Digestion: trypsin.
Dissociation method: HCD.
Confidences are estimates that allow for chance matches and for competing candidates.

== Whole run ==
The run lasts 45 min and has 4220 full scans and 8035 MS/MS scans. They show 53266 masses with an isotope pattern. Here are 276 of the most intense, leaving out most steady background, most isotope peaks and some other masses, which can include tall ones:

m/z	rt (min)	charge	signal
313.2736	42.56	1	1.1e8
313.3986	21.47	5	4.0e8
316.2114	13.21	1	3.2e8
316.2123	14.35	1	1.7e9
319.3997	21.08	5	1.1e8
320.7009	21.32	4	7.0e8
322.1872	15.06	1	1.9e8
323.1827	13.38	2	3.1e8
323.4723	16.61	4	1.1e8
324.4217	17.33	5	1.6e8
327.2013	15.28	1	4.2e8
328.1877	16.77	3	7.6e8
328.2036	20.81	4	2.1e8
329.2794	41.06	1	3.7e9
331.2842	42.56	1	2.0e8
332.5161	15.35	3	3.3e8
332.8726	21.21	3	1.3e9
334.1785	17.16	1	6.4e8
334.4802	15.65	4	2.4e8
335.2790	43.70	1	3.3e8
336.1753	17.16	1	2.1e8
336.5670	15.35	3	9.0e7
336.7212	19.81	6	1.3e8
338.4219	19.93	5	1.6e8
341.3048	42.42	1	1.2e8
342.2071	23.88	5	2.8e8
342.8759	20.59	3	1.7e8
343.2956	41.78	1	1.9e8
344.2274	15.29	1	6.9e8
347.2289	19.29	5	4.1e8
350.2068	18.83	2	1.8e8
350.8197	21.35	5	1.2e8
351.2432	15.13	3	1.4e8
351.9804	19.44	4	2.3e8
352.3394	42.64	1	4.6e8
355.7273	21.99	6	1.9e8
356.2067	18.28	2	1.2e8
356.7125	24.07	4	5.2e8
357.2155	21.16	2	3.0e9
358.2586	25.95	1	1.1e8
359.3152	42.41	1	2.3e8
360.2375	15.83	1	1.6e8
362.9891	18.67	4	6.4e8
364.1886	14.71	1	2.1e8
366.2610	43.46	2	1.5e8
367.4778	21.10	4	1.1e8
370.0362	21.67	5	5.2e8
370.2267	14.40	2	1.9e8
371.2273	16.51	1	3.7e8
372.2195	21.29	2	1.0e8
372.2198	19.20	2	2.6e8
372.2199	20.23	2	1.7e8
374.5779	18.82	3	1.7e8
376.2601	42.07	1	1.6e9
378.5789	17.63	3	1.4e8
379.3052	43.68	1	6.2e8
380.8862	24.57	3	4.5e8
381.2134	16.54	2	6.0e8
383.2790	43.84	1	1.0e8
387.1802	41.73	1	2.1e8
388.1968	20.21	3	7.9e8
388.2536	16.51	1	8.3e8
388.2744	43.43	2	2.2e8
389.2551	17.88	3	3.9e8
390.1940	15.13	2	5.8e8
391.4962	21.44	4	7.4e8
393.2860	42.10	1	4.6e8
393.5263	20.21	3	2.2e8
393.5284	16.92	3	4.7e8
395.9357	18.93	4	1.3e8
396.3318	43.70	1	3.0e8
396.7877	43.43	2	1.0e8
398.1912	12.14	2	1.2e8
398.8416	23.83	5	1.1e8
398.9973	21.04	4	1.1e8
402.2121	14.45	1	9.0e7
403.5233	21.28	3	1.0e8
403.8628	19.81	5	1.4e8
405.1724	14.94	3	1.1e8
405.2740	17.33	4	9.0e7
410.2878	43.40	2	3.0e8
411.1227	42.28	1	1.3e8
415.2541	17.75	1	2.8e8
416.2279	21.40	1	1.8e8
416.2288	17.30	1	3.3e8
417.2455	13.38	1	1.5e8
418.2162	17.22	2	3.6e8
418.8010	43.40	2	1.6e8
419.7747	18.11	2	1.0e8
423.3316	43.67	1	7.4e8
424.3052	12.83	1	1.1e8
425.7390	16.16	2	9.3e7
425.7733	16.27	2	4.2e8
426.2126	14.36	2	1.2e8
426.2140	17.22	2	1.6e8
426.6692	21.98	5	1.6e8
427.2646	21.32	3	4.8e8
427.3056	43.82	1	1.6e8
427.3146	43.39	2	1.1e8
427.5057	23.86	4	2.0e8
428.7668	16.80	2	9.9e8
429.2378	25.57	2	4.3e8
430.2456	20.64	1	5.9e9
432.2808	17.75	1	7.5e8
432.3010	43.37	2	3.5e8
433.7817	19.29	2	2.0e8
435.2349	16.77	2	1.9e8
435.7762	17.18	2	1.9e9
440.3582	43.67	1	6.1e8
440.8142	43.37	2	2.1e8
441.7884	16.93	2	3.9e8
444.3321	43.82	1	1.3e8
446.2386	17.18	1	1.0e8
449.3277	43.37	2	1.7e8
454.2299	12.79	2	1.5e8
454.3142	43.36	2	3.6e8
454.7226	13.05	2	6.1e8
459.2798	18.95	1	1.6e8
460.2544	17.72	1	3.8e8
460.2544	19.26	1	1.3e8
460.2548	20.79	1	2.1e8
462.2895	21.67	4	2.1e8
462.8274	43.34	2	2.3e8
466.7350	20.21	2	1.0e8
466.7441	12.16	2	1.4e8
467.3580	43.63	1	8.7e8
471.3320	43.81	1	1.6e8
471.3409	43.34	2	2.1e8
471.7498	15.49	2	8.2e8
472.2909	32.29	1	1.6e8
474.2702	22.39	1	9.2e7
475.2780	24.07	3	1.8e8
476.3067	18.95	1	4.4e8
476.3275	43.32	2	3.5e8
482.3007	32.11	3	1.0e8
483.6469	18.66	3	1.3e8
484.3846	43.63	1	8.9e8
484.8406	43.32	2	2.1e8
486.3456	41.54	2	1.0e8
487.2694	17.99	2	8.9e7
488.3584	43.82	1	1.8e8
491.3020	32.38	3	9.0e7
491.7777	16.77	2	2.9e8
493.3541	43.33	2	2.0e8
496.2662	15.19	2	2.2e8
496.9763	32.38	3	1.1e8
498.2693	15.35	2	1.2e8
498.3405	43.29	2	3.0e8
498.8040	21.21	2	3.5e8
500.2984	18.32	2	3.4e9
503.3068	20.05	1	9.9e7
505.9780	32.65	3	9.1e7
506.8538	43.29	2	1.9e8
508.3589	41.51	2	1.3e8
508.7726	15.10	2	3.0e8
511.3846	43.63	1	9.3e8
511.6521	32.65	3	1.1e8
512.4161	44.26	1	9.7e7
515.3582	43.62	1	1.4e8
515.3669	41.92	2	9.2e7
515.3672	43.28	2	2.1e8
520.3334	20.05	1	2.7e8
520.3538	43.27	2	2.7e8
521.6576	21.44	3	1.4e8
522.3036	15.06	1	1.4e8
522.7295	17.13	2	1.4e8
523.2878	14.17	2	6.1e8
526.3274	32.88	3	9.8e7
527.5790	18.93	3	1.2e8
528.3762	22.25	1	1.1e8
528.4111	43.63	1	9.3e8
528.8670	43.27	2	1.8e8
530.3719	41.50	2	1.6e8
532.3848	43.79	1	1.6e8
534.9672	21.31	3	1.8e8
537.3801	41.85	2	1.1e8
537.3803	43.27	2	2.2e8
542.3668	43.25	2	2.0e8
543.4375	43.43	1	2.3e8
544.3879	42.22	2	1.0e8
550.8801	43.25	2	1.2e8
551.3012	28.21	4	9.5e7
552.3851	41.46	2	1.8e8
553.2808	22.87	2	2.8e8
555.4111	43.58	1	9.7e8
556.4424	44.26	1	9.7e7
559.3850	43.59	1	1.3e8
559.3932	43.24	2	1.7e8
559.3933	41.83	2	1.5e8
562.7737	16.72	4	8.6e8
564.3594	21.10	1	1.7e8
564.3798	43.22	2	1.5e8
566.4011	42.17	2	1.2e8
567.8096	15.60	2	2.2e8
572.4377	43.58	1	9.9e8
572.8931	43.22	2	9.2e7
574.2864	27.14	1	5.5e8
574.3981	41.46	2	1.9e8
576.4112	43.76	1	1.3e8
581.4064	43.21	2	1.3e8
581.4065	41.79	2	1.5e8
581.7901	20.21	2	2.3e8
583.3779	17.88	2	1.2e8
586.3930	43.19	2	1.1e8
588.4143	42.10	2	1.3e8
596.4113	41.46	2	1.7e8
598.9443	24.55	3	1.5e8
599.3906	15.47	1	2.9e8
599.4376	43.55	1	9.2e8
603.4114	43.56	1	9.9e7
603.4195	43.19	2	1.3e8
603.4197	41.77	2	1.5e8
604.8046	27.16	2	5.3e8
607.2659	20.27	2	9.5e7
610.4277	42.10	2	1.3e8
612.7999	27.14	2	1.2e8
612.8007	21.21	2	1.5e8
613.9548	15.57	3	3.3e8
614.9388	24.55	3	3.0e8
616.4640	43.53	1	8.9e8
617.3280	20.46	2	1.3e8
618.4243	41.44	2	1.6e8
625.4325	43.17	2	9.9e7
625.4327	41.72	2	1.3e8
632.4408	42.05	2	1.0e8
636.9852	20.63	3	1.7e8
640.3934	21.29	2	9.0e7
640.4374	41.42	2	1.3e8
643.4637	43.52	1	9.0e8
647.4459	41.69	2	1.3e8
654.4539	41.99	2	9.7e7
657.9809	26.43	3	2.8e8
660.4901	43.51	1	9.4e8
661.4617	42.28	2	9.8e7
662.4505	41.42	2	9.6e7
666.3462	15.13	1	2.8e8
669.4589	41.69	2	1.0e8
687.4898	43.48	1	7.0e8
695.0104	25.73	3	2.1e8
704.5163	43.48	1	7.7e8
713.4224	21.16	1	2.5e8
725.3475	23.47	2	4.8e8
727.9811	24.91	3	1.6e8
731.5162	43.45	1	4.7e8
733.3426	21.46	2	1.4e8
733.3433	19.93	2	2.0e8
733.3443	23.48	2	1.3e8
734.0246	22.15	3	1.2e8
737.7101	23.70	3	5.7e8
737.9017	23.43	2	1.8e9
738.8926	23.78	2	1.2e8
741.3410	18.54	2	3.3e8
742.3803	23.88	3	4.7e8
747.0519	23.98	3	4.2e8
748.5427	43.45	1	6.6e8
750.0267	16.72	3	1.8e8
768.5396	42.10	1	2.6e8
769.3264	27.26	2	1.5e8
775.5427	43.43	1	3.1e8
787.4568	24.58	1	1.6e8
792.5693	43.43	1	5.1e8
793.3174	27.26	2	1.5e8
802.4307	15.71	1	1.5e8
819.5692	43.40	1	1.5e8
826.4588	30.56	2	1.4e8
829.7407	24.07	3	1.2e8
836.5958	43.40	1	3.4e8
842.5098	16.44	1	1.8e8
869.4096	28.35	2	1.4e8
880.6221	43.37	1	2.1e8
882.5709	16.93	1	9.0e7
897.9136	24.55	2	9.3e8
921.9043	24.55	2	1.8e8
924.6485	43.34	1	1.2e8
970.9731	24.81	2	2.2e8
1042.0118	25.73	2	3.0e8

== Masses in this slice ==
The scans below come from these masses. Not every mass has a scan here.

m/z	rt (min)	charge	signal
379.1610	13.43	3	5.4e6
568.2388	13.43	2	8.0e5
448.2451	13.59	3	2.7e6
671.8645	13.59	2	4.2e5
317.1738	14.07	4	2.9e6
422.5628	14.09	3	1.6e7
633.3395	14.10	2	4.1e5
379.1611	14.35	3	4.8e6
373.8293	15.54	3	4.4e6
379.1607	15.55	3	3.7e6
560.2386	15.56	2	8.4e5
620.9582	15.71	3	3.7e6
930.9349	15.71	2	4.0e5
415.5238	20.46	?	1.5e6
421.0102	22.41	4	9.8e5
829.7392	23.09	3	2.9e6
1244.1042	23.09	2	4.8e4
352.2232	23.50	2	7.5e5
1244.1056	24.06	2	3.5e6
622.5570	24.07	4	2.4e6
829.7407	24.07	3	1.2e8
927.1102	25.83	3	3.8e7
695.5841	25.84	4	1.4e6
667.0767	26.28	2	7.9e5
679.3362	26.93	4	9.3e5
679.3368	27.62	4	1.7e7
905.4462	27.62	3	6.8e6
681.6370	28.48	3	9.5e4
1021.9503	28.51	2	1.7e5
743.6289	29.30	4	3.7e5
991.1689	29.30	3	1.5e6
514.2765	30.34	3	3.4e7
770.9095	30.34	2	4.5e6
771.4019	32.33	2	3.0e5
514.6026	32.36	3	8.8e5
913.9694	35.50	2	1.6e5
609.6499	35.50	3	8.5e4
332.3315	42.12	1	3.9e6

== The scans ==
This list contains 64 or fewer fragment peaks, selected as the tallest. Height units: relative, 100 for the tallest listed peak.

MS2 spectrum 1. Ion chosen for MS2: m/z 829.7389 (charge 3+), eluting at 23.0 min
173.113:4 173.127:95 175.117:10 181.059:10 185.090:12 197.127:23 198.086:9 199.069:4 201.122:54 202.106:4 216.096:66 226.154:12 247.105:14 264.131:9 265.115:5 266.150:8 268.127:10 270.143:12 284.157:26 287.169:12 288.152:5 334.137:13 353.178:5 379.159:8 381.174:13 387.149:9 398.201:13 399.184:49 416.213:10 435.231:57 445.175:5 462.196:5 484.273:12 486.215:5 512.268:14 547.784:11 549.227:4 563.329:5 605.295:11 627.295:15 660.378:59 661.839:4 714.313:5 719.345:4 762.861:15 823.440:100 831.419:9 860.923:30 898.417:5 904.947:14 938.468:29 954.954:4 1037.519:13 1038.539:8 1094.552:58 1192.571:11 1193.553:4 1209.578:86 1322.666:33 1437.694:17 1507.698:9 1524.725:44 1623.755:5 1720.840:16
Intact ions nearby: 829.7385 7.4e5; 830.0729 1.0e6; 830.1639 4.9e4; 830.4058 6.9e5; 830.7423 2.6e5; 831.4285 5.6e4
Rank 1: SLSQYTSPVSDLDGVDYPKPYR 0.99
What each peak is: 175.117 [y1] | 435.231 [y3] | 563.329 [y4] | 660.378 [y5] | 823.440 [y6] | 938.468 [y7] | 1037.519 [y8] | 1094.552 [y9] | 547.784 [y9++] | 1209.578 [y10] | 605.295 [y10++] | 1322.666 [y11] | 661.839 [y11++] | 1437.694 [y12] | 719.345 [y12++] | 1524.725 [y13] | 762.861 [y13++] | 1720.840 [y15] | 860.923 [y15++] | 954.954 [y17++] | 201.122 [b2] | 288.152 [b3] | 416.213 [b4] | 1192.571 [y10-NH3] | 1507.698 [y13-NH3] | 270.143 [b3-H2O] | 398.201 [b4-H2O] | 399.184 [b4-NH3] | 173.127 [a2] | 185.090 [int(SP)] | 197.127 [int(PV)] | 198.086 [int(SQ-H2O)] | 216.096 [int(SQ)] | 226.154 [int(PK)] | 247.105 [int(YT-H2O)] | 265.115 [int(YT)] | 266.150 [int(SPV-H2O)] | 284.157 [int(SPV)] | 379.159 [int(SQY)] | 387.149 [int(DGVD)] | 512.268 [int(PVSDL)] | 627.295 [int(PVSDLD)]

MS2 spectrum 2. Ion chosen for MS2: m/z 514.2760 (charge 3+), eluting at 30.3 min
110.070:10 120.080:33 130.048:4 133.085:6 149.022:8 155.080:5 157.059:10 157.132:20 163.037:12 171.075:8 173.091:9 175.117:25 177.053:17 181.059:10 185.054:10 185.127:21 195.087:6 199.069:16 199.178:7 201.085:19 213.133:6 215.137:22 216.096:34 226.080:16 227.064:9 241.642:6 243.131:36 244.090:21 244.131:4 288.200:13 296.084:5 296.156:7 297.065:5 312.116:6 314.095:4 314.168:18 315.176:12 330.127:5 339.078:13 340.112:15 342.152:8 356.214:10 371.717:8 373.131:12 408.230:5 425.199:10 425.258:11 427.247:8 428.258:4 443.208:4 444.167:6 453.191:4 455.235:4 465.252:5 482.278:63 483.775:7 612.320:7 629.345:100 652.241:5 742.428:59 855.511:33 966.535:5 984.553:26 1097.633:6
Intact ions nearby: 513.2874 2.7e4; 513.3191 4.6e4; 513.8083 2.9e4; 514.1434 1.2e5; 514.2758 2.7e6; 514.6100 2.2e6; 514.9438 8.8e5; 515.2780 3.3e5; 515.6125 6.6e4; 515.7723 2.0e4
Rank 1: NEEALELLFGHLR 0.99
What each peak is: 175.117 [y1] | 288.200 [y2] | 425.258 [y3] | 213.133 [y3++] | 482.278 [y4] | 241.642 [y4++] | 629.345 [y5] | 315.176 [y5++] | 742.428 [y6] | 371.717 [y6++] | 855.511 [y7] | 428.258 [y7++] | 984.553 [y8] | 1097.633 [y9] | 244.090 [b2] | 373.131 [b3] | 444.167 [b4] | 408.230 [y3-NH3] | 465.252 [y4-NH3] | 612.320 [y5-NH3] | 966.535 [y8-H2O] | 483.775 [y8-H2O++] | 226.080 [b2-H2O] | 227.064 [b2-NH3] | 216.096 [a2] | 157.132 [int(AL-CO)] | 173.091 [int(EA-CO)] | 185.127 [int(AL)] | 195.087 [int(GH)] | 201.085 [int(EA)] | 215.137 [int(LE-CO)] | 243.131 [int(LE)] | 296.156 [int(EAL-H2O)] | 312.116 [int(EEA-H2O)] | 314.168 [int(EAL)] | 330.127 [int(EEA)] | 342.152 [int(FGH)] | 356.214 [int(LEL)] | 443.208 [int(EEAL)] | 455.235 [int(LFGH)] | 110.070 [Imm-H] | 120.080 [Imm-F]

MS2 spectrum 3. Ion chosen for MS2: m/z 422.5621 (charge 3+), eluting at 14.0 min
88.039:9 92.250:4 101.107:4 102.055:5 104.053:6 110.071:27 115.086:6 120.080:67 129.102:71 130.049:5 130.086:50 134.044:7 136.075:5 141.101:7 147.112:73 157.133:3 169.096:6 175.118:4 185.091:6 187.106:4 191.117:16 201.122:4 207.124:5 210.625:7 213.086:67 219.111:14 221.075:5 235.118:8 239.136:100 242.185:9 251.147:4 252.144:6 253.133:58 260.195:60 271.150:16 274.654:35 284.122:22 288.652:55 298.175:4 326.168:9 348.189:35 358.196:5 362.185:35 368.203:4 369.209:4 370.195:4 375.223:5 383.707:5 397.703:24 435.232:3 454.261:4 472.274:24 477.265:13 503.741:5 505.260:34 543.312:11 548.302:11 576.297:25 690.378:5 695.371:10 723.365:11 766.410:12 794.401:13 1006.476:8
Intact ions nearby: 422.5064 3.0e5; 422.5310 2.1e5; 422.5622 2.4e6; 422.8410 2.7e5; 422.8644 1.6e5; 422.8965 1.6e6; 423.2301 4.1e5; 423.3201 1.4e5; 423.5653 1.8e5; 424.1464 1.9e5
Rank 1: GGRPHAFAPDLK 0.99
What each peak is: 147.112 [y1] | 260.195 [y2] | 375.223 [y3] | 472.274 [y4] | 543.312 [y5] | 690.378 [y6] | 271.150 [b3] | 368.203 [b4] | 505.260 [b5] | 253.133 [b5++] | 576.297 [b6] | 288.652 [b6++] | 723.365 [b7] | 362.185 [b7++] | 794.401 [b8] | 397.703 [b8++] | 1006.476 [b10] | 503.741 [b10++] | 129.102 [y1-H2O] | 130.086 [y1-NH3] | 242.185 [y2-H2O] | 358.196 [y3-NH3] | 454.261 [y4-H2O] | 477.265 [a5] | 548.302 [a6] | 695.371 [a7] | 766.410 [a8] | 141.101 [int(AP-CO)] | 169.096 [int(AP)] | 185.091 [int(PD-CO)] | 191.117 [int(AF-CO)] | 207.124 [int(PH-CO)] | 213.086 [int(PD)] | 219.111 [int(AF)] | 235.118 [int(PH)] | 284.122 [int(APD)] | 326.168 [int(PDL)] | 88.039 [Imm-D] | 101.107 [Imm-K] | 110.071 [Imm-H] | 120.080 [Imm-F]

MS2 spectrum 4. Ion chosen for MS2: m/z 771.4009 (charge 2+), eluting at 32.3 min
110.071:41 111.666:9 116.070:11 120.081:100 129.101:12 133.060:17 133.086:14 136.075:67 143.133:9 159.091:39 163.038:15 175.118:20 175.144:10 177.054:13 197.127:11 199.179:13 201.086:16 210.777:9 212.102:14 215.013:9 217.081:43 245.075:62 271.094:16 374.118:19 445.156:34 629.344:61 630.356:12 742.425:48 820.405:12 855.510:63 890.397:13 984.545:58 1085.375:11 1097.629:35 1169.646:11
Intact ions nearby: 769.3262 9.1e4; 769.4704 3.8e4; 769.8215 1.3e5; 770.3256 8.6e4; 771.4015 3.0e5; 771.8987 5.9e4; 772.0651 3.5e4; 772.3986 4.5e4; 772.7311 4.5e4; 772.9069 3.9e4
Compared with scan 2, the neutral mass is about 0.98 Da heavier. The peaks in common include scan 2's y1, y5, y6, y7, y8 and y9. Shifted by that mass: scan 2's b2 to 245.075, b3 to 374.118, b4 to 445.156.
Rank 1: N(deam)EEALELLFGHLR 0.98
What each peak is: 175.118 [y1] | 629.344 [y5] | 742.425 [y6] | 855.510 [y7] | 984.545 [y8] | 1097.629 [y9] | 245.075 [b2] | 374.118 [b3] | 445.156 [b4] | 217.081 [a2] | 201.086 [int(EA)] | 110.071 [Imm-H] | 120.081 [Imm-F]

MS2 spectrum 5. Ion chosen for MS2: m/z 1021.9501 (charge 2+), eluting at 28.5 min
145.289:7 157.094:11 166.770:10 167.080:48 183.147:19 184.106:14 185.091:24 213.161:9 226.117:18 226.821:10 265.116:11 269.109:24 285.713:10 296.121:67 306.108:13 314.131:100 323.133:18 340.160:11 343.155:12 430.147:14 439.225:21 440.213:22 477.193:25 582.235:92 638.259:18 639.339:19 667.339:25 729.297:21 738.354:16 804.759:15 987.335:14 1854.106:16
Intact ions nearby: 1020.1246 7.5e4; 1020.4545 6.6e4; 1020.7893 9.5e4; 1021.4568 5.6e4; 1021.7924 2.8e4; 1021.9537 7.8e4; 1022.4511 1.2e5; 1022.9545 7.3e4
Rank 1: NPQVDIAEDNAFFPSEYS 0.90
What each peak is: 269.109 [y2] | 582.235 [y5] | 729.297 [y6] | 340.160 [b3] | 439.225 [b4] | 667.339 [b6] | 323.133 [b3-NH3] | 184.106 [a2] | 639.339 [a6] | 296.121 [int(PSE-H2O)] | 314.131 [int(PSE)] | 343.155 [int(QVD)] | 477.193 [int(PSEY)]

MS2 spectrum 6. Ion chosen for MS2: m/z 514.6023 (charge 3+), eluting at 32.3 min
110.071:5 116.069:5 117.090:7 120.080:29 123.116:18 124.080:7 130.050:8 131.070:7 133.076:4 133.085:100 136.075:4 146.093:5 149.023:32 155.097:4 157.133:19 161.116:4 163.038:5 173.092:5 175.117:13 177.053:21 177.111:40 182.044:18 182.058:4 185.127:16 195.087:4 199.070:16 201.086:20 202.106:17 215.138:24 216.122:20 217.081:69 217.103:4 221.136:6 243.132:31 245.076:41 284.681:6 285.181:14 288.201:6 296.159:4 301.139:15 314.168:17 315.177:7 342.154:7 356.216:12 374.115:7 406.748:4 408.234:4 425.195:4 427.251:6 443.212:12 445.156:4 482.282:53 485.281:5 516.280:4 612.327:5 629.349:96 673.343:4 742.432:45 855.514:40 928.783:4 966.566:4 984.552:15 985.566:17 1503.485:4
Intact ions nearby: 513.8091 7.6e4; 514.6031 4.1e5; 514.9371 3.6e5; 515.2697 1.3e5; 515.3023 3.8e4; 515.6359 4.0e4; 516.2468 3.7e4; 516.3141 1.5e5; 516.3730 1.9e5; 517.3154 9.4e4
The same neutral mass as scan 4, at another charge and at about the same time. Shared peaks include scan 4's b2, b3, b4, y1, y5, y6, y7 and y8.
Rank 1: N(deam)EEALELLFGHLR 0.98
What each peak is: 175.117 [y1] | 288.201 [y2] | 482.282 [y4] | 629.349 [y5] | 315.177 [y5++] | 742.432 [y6] | 855.514 [y7] | 984.552 [y8] | 245.076 [b2] | 374.115 [b3] | 445.156 [b4] | 408.234 [y3-NH3] | 612.327 [y5-NH3] | 217.081 [a2] | 157.133 [int(AL-CO)] | 173.092 [int(EA-CO)] | 185.127 [int(AL)] | 195.087 [int(GH)] | 201.086 [int(EA)] | 215.138 [int(LE-CO)] | 243.132 [int(LE)] | 296.159 [int(EAL-H2O)] | 314.168 [int(EAL)] | 342.154 [int(FGH)] | 356.216 [int(LEL)] | 427.251 [int(ALEL)] | 443.212 [int(EEAL)] | 110.071 [Imm-H] | 120.080 [Imm-F]

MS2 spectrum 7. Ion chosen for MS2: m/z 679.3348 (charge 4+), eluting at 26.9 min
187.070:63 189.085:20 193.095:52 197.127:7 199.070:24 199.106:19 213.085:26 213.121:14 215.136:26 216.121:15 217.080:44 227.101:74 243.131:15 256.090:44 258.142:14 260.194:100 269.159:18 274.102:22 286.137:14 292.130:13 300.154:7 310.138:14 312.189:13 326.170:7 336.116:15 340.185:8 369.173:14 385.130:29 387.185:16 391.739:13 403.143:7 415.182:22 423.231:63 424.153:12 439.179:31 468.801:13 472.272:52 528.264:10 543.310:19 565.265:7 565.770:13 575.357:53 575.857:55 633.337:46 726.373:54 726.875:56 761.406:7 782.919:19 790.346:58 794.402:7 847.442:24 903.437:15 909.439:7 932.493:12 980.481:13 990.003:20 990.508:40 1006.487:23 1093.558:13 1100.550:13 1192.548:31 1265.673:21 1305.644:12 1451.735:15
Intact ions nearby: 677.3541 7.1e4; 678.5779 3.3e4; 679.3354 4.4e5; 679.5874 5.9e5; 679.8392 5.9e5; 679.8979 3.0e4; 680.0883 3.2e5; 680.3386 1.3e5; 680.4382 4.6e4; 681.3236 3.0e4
Compared with scan 3, this peptide measures about 1448.65 Da heavier. Shared peaks include that scan's y2, y4 and y5.
Rank 1: DASELGYDGIEIWGGRPHAFAPDLK 0.99
What each peak is: 260.194 [y2] | 472.272 [y4] | 543.310 [y5] | 761.406 [y7] | 1265.673 [y12] | 633.337 [y12++] | 1451.735 [y13] | 726.373 [y13++] | 782.919 [y14++] | 847.442 [y15++] | 932.493 [y17++] | 990.003 [y18++] | 187.070 [b2] | 274.102 [b3] | 403.143 [b4] | 256.090 [b3-H2O] | 385.130 [b4-H2O] | 286.137 [int(DGI)] | 300.154 [int(ELG)] | 326.170 [int(PDL)] | 336.116 [int(GYD)] | 387.185 [int(SELG)] | 415.182 [int(DGIE)] | 726.875 [y13++ iso1] | 990.508 [y18++ iso1]

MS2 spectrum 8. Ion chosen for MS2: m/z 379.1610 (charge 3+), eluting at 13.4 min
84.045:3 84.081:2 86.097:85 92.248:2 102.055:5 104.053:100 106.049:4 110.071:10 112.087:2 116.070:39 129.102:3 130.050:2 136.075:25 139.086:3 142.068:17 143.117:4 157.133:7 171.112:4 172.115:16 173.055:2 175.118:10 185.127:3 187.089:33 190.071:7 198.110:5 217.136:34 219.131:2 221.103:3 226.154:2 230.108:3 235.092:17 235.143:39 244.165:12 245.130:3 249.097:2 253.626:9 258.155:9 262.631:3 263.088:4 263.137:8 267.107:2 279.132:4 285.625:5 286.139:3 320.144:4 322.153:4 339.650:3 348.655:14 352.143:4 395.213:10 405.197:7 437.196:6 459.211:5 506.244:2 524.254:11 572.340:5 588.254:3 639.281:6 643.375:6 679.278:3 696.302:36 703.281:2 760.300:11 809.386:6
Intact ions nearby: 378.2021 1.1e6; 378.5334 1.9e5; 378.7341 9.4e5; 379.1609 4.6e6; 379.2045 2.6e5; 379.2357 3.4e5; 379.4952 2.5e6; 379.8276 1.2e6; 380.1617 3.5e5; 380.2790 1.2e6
Rank 1: MMLGDEHM(ox)R 0.90
What each peak is: 175.118 [y1] | 322.153 [y2] | 459.211 [y3] | 230.108 [y3++] | 588.254 [y4] | 703.281 [y5] | 352.143 [y5++] | 760.300 [y6] | 437.196 [y7++] | 263.088 [b2] | 258.155 [y2-CH4SO] | 395.213 [y3-CH4SO] | 198.110 [y3-CH4SO++] | 524.254 [y4-CH4SO] | 285.625 [y4-H2O++] | 639.281 [y5-CH4SO] | 320.144 [y5-CH4SO++] | 696.302 [y6-CH4SO] | 809.386 [y7-CH4SO] | 405.197 [y7-CH4SO++] | 235.092 [a2] | 286.139 [int(LGD)] | 84.045 [Imm-E-H2O] | 86.097 [Imm-L/I] | 102.055 [Imm-E] | 104.053 [Imm-M] | 110.071 [Imm-H] | 112.087 [Imm-R-NH3]

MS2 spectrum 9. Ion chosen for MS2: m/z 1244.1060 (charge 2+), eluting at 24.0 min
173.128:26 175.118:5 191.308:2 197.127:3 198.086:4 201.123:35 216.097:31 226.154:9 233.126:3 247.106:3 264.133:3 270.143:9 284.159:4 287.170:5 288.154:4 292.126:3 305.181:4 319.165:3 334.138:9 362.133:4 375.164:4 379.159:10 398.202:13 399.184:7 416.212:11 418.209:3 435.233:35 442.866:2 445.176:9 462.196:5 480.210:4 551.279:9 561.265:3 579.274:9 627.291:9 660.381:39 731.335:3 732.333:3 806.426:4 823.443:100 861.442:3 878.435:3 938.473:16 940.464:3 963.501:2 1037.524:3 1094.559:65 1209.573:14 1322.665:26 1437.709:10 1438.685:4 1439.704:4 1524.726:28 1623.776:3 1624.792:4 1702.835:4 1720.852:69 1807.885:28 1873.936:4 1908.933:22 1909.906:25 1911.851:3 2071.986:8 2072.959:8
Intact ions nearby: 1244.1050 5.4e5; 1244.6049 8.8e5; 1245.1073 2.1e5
The same neutral mass as scan 1, at another charge. Shared peaks include that scan's y7, y8, y9, y10, y11, y12, y13 and y15.
Rank 1: SLSQYTSPVSDLDGVDYPKPYR 0.99
What each peak is: 175.118 [y1] | 435.233 [y3] | 660.381 [y5] | 823.443 [y6] | 938.473 [y7] | 1037.524 [y8] | 1094.559 [y9] | 1209.573 [y10] | 1322.665 [y11] | 1437.709 [y12] | 1524.726 [y13] | 1623.776 [y14] | 1720.852 [y15] | 1807.885 [y16] | 1908.933 [y17] | 2071.986 [y18] | 201.123 [b2] | 288.154 [b3] | 416.212 [b4] | 579.274 [b5] | 418.209 [y3-NH3] | 806.426 [y6-NH3] | 1702.835 [y15-H2O] | 270.143 [b3-H2O] | 398.202 [b4-H2O] | 399.184 [b4-NH3] | 561.265 [b5-H2O] | 173.128 [a2] | 551.279 [a5] | 197.127 [int(PV)] | 198.086 [int(SQ-H2O)] | 216.097 [int(SQ)] | 226.154 [int(PK)] | 264.133 [int(QY-CO)] | 284.159 [int(SPV)] | 292.126 [int(QY)] | 379.159 [int(SQY)] | 480.210 [int(SQYT)] | 1624.792 [y14 iso1]

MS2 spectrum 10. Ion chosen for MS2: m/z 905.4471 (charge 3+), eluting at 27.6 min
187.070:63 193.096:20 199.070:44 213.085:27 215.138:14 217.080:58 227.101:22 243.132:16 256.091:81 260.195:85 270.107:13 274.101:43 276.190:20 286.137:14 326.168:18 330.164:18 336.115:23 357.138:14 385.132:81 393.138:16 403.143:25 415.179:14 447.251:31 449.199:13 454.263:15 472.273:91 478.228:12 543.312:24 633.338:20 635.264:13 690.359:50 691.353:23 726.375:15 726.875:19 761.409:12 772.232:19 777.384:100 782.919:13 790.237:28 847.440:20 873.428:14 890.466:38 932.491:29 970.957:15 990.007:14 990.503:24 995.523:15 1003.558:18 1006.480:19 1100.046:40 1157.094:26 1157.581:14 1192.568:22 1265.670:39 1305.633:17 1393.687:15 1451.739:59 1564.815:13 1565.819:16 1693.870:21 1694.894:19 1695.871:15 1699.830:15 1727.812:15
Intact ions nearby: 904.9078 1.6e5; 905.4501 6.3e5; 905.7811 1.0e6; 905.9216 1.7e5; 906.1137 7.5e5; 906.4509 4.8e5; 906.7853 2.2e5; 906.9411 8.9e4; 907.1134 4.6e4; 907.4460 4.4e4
Same neutral mass as scan 7, in a different charge state. The peaks in common include scan 7's y12, y12++, y13, y13++, y14++, y15++, y17++ and y18++.
Rank 1: DASELGYDGIEIWGGRPHAFAPDLK 0.99
What each peak is: 260.195 [y2] | 472.273 [y4] | 543.312 [y5] | 761.409 [y7] | 995.523 [y9] | 1265.670 [y12] | 633.338 [y12++] | 1451.739 [y13] | 726.375 [y13++] | 1564.815 [y14] | 782.919 [y14++] | 1693.870 [y15] | 847.440 [y15++] | 932.491 [y17++] | 990.007 [y18++] | 1100.046 [y20++] | 187.070 [b2] | 274.101 [b3] | 403.143 [b4] | 454.263 [y4-H2O] | 256.091 [b3-H2O] | 385.132 [b4-H2O] | 199.070 [int(SE-H2O)] | 213.085 [int(PD)] | 215.138 [int(EL-CO)] | 217.080 [int(SE)] | 243.132 [int(EL)] | 286.137 [int(DGI)] | 326.168 [int(PDL)] | 330.164 [int(SEL)] | 336.115 [int(GYD)] | 393.138 [int(GYDG)] | 415.179 [int(DGIE)] | 449.199 [int(LGYD)] | 726.875 [y13++ iso1] | 990.503 [y18++ iso1] | 1565.819 [y14 iso1]

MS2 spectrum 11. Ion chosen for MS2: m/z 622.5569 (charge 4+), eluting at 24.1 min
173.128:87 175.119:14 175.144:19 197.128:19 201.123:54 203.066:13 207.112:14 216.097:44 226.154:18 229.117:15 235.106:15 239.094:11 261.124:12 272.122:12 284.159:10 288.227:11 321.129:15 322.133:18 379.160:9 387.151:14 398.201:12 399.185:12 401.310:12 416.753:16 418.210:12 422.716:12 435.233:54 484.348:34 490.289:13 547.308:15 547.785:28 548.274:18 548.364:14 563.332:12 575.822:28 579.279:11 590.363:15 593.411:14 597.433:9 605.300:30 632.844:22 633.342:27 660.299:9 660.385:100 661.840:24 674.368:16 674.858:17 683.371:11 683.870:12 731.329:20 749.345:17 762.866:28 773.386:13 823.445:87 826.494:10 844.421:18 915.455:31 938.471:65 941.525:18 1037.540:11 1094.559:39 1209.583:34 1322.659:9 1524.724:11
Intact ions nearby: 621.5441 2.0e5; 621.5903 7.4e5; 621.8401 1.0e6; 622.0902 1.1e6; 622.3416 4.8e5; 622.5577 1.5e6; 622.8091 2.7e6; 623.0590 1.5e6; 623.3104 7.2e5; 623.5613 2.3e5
Same neutral mass as scan 9, at another charge and at about the same time. Recurring here: scan 9's y5, y6, y7, y8, y9, y10, y11 and y13.
Rank 1: SLSQYTSPVSDLDGVDYPKPYR 0.99
What each peak is: 175.119 [y1] | 435.233 [y3] | 563.332 [y4] | 660.385 [y5] | 823.445 [y6] | 938.471 [y7] | 1037.540 [y8] | 1094.559 [y9] | 547.785 [y9++] | 1209.583 [y10] | 605.300 [y10++] | 1322.659 [y11] | 661.840 [y11++] | 1524.724 [y13] | 762.866 [y13++] | 201.123 [b2] | 579.279 [b5] | 418.210 [y3-NH3] | 398.201 [b4-H2O] | 399.185 [b4-NH3] | 749.345 [b7-H2O] | 173.128 [a2] | 197.128 [int(PV)] | 203.066 [int(SD)] | 216.097 [int(SQ)] | 226.154 [int(PK)] | 229.117 [int(DL)] | 261.124 [int(YP)] | 272.122 [int(DGV)] | 284.159 [int(SPV)] | 379.160 [int(SQY)] | 387.151 [int(DGVD)]

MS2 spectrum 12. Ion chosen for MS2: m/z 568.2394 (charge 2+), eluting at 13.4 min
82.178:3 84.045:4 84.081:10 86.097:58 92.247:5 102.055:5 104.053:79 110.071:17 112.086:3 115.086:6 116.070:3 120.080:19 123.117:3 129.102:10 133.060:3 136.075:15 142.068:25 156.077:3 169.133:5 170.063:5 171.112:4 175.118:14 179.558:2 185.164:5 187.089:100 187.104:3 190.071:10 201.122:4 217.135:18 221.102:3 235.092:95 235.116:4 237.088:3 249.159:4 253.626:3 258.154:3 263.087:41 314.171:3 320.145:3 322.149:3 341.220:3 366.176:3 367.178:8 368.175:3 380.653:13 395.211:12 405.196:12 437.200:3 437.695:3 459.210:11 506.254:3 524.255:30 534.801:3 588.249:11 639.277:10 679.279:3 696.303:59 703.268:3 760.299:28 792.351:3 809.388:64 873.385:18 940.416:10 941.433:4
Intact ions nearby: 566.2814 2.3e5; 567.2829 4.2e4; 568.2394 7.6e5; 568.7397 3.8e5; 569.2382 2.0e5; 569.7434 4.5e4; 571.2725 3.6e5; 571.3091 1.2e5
Same neutral mass as scan 8, at another charge and at about the same time. Recurring here: that scan's b2, y1, y2, y3, y4, y5, y6 and y7++.
Rank 1: MMLGDEHM(ox)R 0.99
What each peak is: 175.118 [y1] | 322.149 [y2] | 459.210 [y3] | 588.249 [y4] | 703.268 [y5] | 760.299 [y6] | 380.653 [y6++] | 873.385 [y7] | 437.200 [y7++] | 263.087 [b2] | 258.154 [y2-CH4SO] | 395.211 [y3-CH4SO] | 524.255 [y4-CH4SO] | 639.277 [y5-CH4SO] | 696.303 [y6-CH4SO] | 809.388 [y7-CH4SO] | 405.196 [y7-CH4SO++] | 235.092 [a2] | 171.112 [int(LG)] | 84.045 [Imm-E-H2O] | 86.097 [Imm-L/I] | 102.055 [Imm-E] | 104.053 [Imm-M] | 110.071 [Imm-H] | 112.086 [Imm-R-NH3]

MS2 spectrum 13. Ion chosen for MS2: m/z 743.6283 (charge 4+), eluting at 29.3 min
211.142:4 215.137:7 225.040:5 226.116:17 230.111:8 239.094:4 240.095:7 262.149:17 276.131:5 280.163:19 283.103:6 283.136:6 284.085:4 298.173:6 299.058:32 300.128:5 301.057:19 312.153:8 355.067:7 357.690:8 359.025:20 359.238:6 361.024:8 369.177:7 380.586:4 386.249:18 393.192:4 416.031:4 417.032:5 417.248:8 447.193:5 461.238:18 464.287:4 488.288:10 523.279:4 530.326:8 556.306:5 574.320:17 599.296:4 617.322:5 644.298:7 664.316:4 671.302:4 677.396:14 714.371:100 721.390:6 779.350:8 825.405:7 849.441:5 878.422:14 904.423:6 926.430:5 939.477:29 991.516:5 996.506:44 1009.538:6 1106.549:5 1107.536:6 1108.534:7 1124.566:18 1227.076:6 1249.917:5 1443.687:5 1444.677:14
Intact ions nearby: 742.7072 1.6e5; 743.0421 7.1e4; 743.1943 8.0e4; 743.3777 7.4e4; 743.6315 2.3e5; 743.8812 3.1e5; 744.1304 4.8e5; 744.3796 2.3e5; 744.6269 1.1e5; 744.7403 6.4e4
Rank 1: AIPTVYLFQNGQPVDGFQGPQPEEAIR 0.90
What each peak is: 359.238 [y3] | 488.288 [y4] | 617.322 [y5] | 714.371 [y6] | 357.690 [y6++] | 939.477 [y8] | 996.506 [y9] | 1124.566 [y10] | 1443.687 [y13] | 1107.536 [y20++] | 825.405 [y7-NH3] | 461.238 [y8-H2O++] | 1106.549 [y10-H2O] | 904.423 [y17-NH3++] | 464.287 [b5-H2O] | 280.163 [int(PTV-H2O)] | 283.136 [int(GQP)] | 298.173 [int(PTV)] | 300.128 [int(QNG)] | 312.153 [int(PVD)] | 369.177 [int(PVDG)] | 574.320 [int(PTVYL)] | 644.298 [int(PVDGFQ)] | 721.390 [int(PTVYLF)]

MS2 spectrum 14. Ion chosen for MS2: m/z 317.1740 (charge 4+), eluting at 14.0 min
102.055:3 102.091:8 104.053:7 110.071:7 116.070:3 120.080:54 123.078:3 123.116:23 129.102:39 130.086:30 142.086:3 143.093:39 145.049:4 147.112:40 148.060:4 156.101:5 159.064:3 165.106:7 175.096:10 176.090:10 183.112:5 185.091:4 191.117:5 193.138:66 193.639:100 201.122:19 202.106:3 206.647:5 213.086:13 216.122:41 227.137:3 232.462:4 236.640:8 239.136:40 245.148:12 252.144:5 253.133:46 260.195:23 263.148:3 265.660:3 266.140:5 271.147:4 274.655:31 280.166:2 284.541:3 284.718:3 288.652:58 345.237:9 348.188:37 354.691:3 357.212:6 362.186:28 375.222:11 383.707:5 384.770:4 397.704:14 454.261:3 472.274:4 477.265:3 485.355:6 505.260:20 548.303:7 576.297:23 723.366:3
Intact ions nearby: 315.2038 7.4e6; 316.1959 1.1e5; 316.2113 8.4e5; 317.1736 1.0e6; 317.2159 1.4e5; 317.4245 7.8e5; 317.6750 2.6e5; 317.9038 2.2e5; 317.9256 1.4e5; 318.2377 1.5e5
Same neutral mass as scan 3, in a different charge state and at about the same time. Shared peaks include scan 3's b6++, b7, b7++, b8++, y1, y2, y3 and y4.
Rank 1: GGRPHAFAPDLK 0.99
What each peak is: 147.112 [y1] | 260.195 [y2] | 375.222 [y3] | 472.274 [y4] | 236.640 [y4++] | 271.147 [b3] | 505.260 [b5] | 253.133 [b5++] | 576.297 [b6] | 288.652 [b6++] | 723.366 [b7] | 362.186 [b7++] | 397.704 [b8++] | 129.102 [y1-H2O] | 130.086 [y1-NH3] | 357.212 [y3-H2O] | 454.261 [y4-H2O] | 176.090 [b4-NH3++] | 477.265 [a5] | 548.303 [a6] | 110.071 [Imm-H] | 120.080 [Imm-F]

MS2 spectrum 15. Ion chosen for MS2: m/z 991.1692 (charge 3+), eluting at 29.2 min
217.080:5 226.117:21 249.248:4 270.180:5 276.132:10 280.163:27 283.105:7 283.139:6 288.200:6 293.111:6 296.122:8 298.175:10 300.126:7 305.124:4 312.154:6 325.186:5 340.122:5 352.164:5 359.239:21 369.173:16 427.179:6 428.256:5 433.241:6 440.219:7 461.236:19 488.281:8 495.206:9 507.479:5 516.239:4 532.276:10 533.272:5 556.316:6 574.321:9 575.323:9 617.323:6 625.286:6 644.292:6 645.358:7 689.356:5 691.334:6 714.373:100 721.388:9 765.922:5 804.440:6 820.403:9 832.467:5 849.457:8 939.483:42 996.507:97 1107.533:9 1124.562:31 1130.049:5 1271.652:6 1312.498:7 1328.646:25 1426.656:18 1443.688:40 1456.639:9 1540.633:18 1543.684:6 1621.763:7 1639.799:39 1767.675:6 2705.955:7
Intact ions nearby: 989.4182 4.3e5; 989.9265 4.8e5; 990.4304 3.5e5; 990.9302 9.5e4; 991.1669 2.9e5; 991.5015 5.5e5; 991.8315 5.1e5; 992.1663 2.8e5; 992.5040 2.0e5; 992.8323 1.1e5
Same neutral mass as scan 13, in a different charge state and at about the same time. Recurring here: scan 13's y4, y5, y6, y8, y9, y10, y13 and y20++.
Rank 1: AIPTVYLFQNGQPVDGFQGPQPEEAIR 0.99
What each peak is: 288.200 [y2] | 359.239 [y3] | 488.281 [y4] | 617.323 [y5] | 714.373 [y6] | 939.483 [y8] | 996.507 [y9] | 1124.562 [y10] | 1328.646 [y12] | 1443.688 [y13] | 1639.799 [y15] | 820.403 [y15++] | 1107.533 [y20++] | 645.358 [b6] | 461.236 [y8-H2O++] | 1426.656 [y13-NH3] | 226.117 [int(QP)] | 276.132 [int(FQ)] | 280.163 [int(PTV-H2O)] | 283.139 [int(GQP)] | 298.175 [int(PTV)] | 300.126 [int(QNG)] | 312.154 [int(PVD)] | 325.186 [int(QPV)] | 369.173 [int(PVDG)] | 427.179 [int(PEEA)] | 516.239 [int(PVDGF)] | 574.321 [int(PTVYL)] | 721.388 [int(PTVYLF)]

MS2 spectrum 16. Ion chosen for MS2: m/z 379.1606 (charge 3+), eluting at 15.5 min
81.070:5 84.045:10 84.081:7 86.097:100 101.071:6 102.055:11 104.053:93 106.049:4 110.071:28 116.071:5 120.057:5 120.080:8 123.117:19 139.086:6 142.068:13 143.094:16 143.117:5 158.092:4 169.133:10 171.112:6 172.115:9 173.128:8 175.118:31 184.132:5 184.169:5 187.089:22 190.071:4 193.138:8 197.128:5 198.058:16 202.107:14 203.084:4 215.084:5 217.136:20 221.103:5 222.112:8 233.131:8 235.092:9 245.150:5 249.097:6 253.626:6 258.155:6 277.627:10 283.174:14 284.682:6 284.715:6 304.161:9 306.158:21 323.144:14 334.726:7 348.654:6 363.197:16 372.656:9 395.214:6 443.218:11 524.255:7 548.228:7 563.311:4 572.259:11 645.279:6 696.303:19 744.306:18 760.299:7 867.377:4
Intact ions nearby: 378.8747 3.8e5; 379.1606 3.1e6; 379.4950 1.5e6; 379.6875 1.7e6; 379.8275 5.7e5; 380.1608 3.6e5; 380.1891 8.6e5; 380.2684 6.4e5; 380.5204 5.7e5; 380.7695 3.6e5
Rank 1: M(ox)MLGDEHMR 0.65 or MM(ox)LGDEHMR 0.35
What each peak is (first sequence): 175.118 [y1] | 306.158 [y2] | 443.218 [y3] | 222.112 [y3++] | 572.259 [y4] | 744.306 [y6] | 372.656 [y6++] | 158.092 [y1-NH3] | 277.627 [y4-H2O++] | 215.084 [b2-CH4SO] | 143.117 [int(LG-CO)] | 171.112 [int(LG)] | 84.045 [Imm-E-H2O] | 86.097 [Imm-L/I] | 102.055 [Imm-E] | 104.053 [Imm-M] | 110.071 [Imm-H]

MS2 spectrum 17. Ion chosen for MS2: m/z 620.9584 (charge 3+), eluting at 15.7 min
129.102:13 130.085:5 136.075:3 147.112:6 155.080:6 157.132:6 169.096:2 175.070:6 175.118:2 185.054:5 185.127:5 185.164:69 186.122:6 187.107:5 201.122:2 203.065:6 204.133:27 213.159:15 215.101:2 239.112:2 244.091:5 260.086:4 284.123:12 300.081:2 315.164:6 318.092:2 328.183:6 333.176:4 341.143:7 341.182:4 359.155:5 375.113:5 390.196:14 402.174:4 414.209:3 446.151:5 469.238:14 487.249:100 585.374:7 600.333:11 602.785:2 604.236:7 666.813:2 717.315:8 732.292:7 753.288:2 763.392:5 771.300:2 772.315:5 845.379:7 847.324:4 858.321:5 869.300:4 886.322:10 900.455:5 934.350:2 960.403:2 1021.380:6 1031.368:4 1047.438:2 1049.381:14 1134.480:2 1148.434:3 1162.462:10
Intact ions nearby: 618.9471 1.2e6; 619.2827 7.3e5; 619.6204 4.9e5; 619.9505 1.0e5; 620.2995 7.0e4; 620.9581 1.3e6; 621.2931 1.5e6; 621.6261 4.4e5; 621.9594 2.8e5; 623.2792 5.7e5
Rank 1: IVDSDGASDTHYIPGEGK 0.99
What each peak is: 147.112 [y1] | 204.133 [y2] | 333.176 [y3] | 390.196 [y4] | 487.249 [y5] | 600.333 [y6] | 763.392 [y7] | 900.455 [y8] | 213.159 [b2] | 328.183 [b3] | 129.102 [y1-H2O] | 130.085 [y1-NH3] | 186.122 [y2-H2O] | 187.107 [y2-NH3] | 315.164 [y3-H2O] | 469.238 [y5-H2O] | 185.164 [a2] | 155.080 [int(PG)] | 175.070 [int(DS-CO)] | 185.054 [int(DS-H2O)] | 203.065 [int(DS)] | 215.101 [int(VD)] | 239.112 [int(TH)] | 244.091 [int(DGA)] | 260.086 [int(SDG)] | 284.123 [int(PGE)] | 300.081 [int(DSD-H2O)] | 318.092 [int(DSD)] | 341.143 [int(PGEG)] | 375.113 [int(DSDG)] | 402.174 [int(THY)] | 414.209 [int(HYI)] | 136.075 [Imm-Y]

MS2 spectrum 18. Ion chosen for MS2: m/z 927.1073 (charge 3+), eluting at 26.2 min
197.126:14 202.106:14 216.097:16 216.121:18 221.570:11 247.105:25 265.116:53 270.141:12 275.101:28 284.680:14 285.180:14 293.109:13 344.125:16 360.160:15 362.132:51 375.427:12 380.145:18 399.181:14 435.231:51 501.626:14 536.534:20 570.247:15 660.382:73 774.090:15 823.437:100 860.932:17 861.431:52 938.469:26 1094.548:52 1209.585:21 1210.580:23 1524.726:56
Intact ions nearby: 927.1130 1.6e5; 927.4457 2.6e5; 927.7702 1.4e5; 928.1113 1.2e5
Compared with scan 11, the neutral mass is about 292.10 Da heavier. Shared peaks include that scan's y3, y5, y6, y7, y9, y10 and y13.
Rank 1: EYSLSQYTSPVSDLDGVDYPKPYR 0.90
What each peak is: 435.231 [y3] | 660.382 [y5] | 823.437 [y6] | 938.469 [y7] | 1094.548 [y9] | 1209.585 [y10] | 1524.726 [y13] | 860.932 [y15++] | 293.109 [b2] | 380.145 [b3] | 275.101 [b2-H2O] | 362.132 [b3-H2O] | 265.116 [a2] | 197.126 [int(PV)] | 216.097 [int(SQ)] | 1210.580 [y10 iso1]

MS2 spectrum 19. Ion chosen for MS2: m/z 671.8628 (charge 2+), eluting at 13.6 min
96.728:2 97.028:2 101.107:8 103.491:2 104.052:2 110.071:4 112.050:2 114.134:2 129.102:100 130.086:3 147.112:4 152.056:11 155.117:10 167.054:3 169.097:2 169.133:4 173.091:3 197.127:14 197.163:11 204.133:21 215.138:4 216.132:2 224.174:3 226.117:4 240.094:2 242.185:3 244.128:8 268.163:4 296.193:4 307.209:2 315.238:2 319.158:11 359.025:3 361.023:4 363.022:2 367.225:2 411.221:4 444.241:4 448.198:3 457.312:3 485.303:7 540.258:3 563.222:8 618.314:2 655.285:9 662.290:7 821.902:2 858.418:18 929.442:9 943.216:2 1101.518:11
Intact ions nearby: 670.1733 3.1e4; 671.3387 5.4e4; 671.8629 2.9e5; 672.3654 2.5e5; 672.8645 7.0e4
Rank 1: KITAAPVVDEN(deam)GK 0.99
What each peak is: 147.112 [y1] | 204.133 [y2] | 319.158 [y3] | 448.198 [y4] | 563.222 [y5] | 662.290 [y6] | 858.418 [y8] | 929.442 [y9] | 1101.518 [y11] | 242.185 [b2] | 485.303 [b5] | 129.102 [y1-H2O] | 130.086 [y1-NH3] | 224.174 [b2-H2O] | 101.107 [a1] | 315.238 [a3] | 457.312 [a5] | 226.117 [int(TAA-H2O)] | 244.128 [int(TAA)] | 268.163 [int(APV)] | 296.193 [int(PVV)] | 411.221 [int(PVVD)] | 540.258 [int(PVVDE)] | 655.285 [int(PVVDEN(deam))]

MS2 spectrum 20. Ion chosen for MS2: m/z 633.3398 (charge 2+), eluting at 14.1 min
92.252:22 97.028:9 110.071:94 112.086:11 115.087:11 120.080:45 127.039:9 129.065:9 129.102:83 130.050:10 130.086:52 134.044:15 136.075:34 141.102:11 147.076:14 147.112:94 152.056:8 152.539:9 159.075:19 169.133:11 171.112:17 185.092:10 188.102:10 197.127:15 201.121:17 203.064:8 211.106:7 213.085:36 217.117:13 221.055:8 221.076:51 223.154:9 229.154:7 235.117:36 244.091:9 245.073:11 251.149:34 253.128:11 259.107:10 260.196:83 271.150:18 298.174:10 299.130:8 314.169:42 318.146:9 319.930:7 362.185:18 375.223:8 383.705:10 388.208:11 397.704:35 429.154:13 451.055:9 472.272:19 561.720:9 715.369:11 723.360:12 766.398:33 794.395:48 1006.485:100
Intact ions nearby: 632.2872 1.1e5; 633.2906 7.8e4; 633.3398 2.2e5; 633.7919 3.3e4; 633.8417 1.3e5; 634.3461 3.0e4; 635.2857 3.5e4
The same neutral mass as scan 3, in a different charge state and at about the same time. Shared peaks include that scan's b7++, b8, b8++, b10, y1, y2, y3 and y4.
Rank 1: GGRPHAFAPDLK 0.99
What each peak is: 147.112 [y1] | 260.196 [y2] | 375.223 [y3] | 472.272 [y4] | 271.150 [b3] | 723.360 [b7] | 362.185 [b7++] | 794.395 [b8] | 397.704 [b8++] | 1006.485 [b10] | 129.102 [y1-H2O] | 130.086 [y1-NH3] | 185.092 [int(PD-CO)] | 213.085 [int(PD)] | 235.117 [int(PH)] | 110.071 [Imm-H] | 112.086 [Imm-R-NH3] | 120.080 [Imm-F]

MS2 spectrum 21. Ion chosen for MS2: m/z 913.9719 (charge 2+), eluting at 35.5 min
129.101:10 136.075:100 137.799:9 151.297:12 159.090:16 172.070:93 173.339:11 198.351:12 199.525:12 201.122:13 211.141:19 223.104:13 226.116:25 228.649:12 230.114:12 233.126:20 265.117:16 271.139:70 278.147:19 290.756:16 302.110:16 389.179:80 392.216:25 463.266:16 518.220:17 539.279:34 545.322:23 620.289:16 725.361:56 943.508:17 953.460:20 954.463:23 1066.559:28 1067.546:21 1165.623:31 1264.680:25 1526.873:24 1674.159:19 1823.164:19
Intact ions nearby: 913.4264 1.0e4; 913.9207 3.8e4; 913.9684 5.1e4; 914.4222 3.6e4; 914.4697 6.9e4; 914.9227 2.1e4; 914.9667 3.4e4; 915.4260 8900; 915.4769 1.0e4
Rank 1: GNVEYVVLLDWFSSAK 0.99
What each peak is: 392.216 [y4] | 539.279 [y5] | 725.361 [y6] | 953.460 [y8] | 1066.559 [y9] | 1165.623 [y10] | 1264.680 [y11] | 172.070 [b2] | 271.139 [b3] | 129.101 [y1-H2O] | 201.122 [y2-NH3] | 302.110 [int(DW)] | 136.075 [Imm-Y] | 159.090 [Imm-W] | 954.463 [y8 iso1]

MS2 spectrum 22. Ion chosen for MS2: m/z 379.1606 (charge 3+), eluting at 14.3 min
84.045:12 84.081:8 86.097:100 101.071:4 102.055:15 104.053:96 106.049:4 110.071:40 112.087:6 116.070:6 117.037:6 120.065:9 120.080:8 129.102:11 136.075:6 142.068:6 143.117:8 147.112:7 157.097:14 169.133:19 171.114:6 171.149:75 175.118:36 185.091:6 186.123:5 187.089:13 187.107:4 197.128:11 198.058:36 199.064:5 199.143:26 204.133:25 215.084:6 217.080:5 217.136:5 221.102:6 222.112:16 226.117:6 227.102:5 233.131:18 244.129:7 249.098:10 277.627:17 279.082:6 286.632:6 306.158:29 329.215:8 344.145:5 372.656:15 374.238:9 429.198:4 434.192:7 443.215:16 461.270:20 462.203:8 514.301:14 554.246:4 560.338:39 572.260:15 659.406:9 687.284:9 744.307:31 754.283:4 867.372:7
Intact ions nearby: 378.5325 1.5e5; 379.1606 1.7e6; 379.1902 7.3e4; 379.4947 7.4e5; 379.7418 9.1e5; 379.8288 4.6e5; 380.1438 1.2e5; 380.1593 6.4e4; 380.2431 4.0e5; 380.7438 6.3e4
Rank 1: M(ox)MLGDEHMR 0.75 or MM(ox)LGDEHMR 0.25
What each peak is (first sequence): 175.118 [y1] | 306.158 [y2] | 443.215 [y3] | 222.112 [y3++] | 572.260 [y4] | 286.632 [y4++] | 687.284 [y5] | 344.145 [y5++] | 744.307 [y6] | 372.656 [y6++] | 429.198 [y7++] | 279.082 [b2] | 554.246 [y4-H2O] | 277.627 [y4-H2O++] | 215.084 [b2-CH4SO] | 143.117 [int(LG-CO)] | 171.114 [int(LG)] | 84.045 [Imm-E-H2O] | 86.097 [Imm-L/I] | 102.055 [Imm-E] | 104.053 [Imm-M] | 110.071 [Imm-H] | 112.087 [Imm-R-NH3]

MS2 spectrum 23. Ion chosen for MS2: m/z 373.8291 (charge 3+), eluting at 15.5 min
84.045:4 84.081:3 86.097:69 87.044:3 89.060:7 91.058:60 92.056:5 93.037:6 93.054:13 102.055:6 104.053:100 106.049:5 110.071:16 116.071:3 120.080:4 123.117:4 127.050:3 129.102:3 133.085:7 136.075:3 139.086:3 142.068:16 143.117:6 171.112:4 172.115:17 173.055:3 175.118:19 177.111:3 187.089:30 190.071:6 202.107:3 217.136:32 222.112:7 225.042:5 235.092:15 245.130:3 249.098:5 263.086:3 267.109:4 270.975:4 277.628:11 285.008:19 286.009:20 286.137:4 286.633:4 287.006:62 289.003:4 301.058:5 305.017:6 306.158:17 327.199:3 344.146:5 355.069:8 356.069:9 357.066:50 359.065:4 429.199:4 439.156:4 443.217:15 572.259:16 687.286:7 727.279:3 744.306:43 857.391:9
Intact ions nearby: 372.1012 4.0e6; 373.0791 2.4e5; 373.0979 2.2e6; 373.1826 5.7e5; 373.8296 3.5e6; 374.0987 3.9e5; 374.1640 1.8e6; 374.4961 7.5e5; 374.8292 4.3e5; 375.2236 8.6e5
Relative to scan 8, the neutral mass is about 16.00 Da lighter. Shared peaks include scan 8's b2 and y1. Shifted by that mass, divided by the ion's charge: scan 8's y2 to 306.158, y3 to 443.217, y3++ to 222.112, y4 to 572.259, y5 to 687.286.
Rank 1: MMLGDEHMR 0.99
What each peak is: 175.118 [y1] | 306.158 [y2] | 443.217 [y3] | 222.112 [y3++] | 572.259 [y4] | 286.633 [y4++] | 687.286 [y5] | 344.146 [y5++] | 744.306 [y6] | 857.391 [y7] | 429.199 [y7++] | 263.086 [b2] | 277.628 [y4-H2O++] | 727.279 [y6-NH3] | 235.092 [a2] | 143.117 [int(LG-CO)] | 171.112 [int(LG)] | 173.055 [int(GD)] | 217.136 [int(ML-CO)] | 245.130 [int(ML)] | 249.098 [int(EH-H2O)] | 267.109 [int(EH)] | 286.137 [int(LGD)] | 439.156 [int(GDEH)] | 84.045 [Imm-E-H2O] | 86.097 [Imm-L/I] | 102.055 [Imm-E] | 104.053 [Imm-M] | 110.071 [Imm-H]

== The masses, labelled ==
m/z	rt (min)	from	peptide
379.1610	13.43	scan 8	MMLGDEHM(ox)R
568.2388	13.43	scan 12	MMLGDEHM(ox)R
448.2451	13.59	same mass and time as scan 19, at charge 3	KITAAPVVDEN(deam)GK
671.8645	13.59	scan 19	KITAAPVVDEN(deam)GK
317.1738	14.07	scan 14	GGRPHAFAPDLK
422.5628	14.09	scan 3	GGRPHAFAPDLK
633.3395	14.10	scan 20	GGRPHAFAPDLK
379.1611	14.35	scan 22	M(ox)MLGDEHMR (site uncertain)
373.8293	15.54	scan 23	MMLGDEHMR
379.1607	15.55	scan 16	M(ox)MLGDEHMR (site uncertain)
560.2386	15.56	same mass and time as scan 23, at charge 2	MMLGDEHMR
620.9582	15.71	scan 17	IVDSDGASDTHYIPGEGK
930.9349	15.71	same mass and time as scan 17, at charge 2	IVDSDGASDTHYIPGEGK
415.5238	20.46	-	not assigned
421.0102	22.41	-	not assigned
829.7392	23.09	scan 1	SLSQYTSPVSDLDGVDYPKPYR
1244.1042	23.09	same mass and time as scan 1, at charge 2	SLSQYTSPVSDLDGVDYPKPYR
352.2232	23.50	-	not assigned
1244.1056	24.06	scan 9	SLSQYTSPVSDLDGVDYPKPYR
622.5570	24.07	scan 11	SLSQYTSPVSDLDGVDYPKPYR
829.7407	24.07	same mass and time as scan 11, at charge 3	SLSQYTSPVSDLDGVDYPKPYR
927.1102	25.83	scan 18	EYSLSQYTSPVSDLDGVDYPKPYR
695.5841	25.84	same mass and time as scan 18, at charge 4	EYSLSQYTSPVSDLDGVDYPKPYR
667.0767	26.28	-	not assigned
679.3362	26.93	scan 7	DASELGYDGIEIWGGRPHAFAPDLK
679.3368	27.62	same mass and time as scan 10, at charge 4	DASELGYDGIEIWGGRPHAFAPDLK
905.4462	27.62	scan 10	DASELGYDGIEIWGGRPHAFAPDLK
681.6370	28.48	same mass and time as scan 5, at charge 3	NPQVDIAEDNAFFPSEYS
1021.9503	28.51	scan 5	NPQVDIAEDNAFFPSEYS
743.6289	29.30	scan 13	AIPTVYLFQNGQPVDGFQGPQPEEAIR
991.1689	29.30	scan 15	AIPTVYLFQNGQPVDGFQGPQPEEAIR
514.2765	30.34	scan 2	NEEALELLFGHLR
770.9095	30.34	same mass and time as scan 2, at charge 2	NEEALELLFGHLR
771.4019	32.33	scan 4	N(deam)EEALELLFGHLR
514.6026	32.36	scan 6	N(deam)EEALELLFGHLR
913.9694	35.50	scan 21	GNVEYVVLLDWFSSAK
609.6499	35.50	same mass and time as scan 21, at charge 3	GNVEYVVLLDWFSSAK
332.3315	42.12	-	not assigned